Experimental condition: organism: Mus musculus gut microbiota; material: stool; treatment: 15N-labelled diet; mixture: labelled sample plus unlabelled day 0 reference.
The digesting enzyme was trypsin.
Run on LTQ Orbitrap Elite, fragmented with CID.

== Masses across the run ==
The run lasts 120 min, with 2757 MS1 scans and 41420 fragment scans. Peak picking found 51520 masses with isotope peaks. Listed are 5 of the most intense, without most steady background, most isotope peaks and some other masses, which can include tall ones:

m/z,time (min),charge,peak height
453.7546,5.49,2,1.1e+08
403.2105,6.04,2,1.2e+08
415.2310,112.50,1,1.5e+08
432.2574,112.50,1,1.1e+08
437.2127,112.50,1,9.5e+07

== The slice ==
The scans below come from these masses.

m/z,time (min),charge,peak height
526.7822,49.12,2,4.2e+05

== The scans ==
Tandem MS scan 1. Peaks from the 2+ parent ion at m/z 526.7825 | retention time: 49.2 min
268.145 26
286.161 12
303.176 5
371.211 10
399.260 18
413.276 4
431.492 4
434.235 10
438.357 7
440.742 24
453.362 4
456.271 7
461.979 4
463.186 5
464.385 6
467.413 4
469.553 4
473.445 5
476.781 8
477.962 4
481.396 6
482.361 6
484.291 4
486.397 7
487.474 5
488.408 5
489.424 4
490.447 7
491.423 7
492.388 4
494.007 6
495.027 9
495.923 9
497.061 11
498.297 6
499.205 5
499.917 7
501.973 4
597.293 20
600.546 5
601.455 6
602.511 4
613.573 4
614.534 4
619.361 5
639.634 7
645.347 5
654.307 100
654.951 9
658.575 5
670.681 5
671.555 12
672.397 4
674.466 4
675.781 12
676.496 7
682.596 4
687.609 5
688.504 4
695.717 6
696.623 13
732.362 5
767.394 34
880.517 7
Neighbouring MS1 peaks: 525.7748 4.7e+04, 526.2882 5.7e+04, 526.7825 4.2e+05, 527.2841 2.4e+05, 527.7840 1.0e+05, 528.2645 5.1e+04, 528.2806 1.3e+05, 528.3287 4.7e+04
Best match: ATILGYMQR (near certain, 99%)
Fragment assignments: y2-NH3 286.161 | y2 303.176 | b4 399.260 | y3 434.235 | y7^2 440.742 | b5 456.271 | y4 597.293 | b6 619.361 | y5 654.307 | b7-H2O 732.362 | y6 767.394

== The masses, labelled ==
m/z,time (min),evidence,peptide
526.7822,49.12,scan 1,ATILGYMQR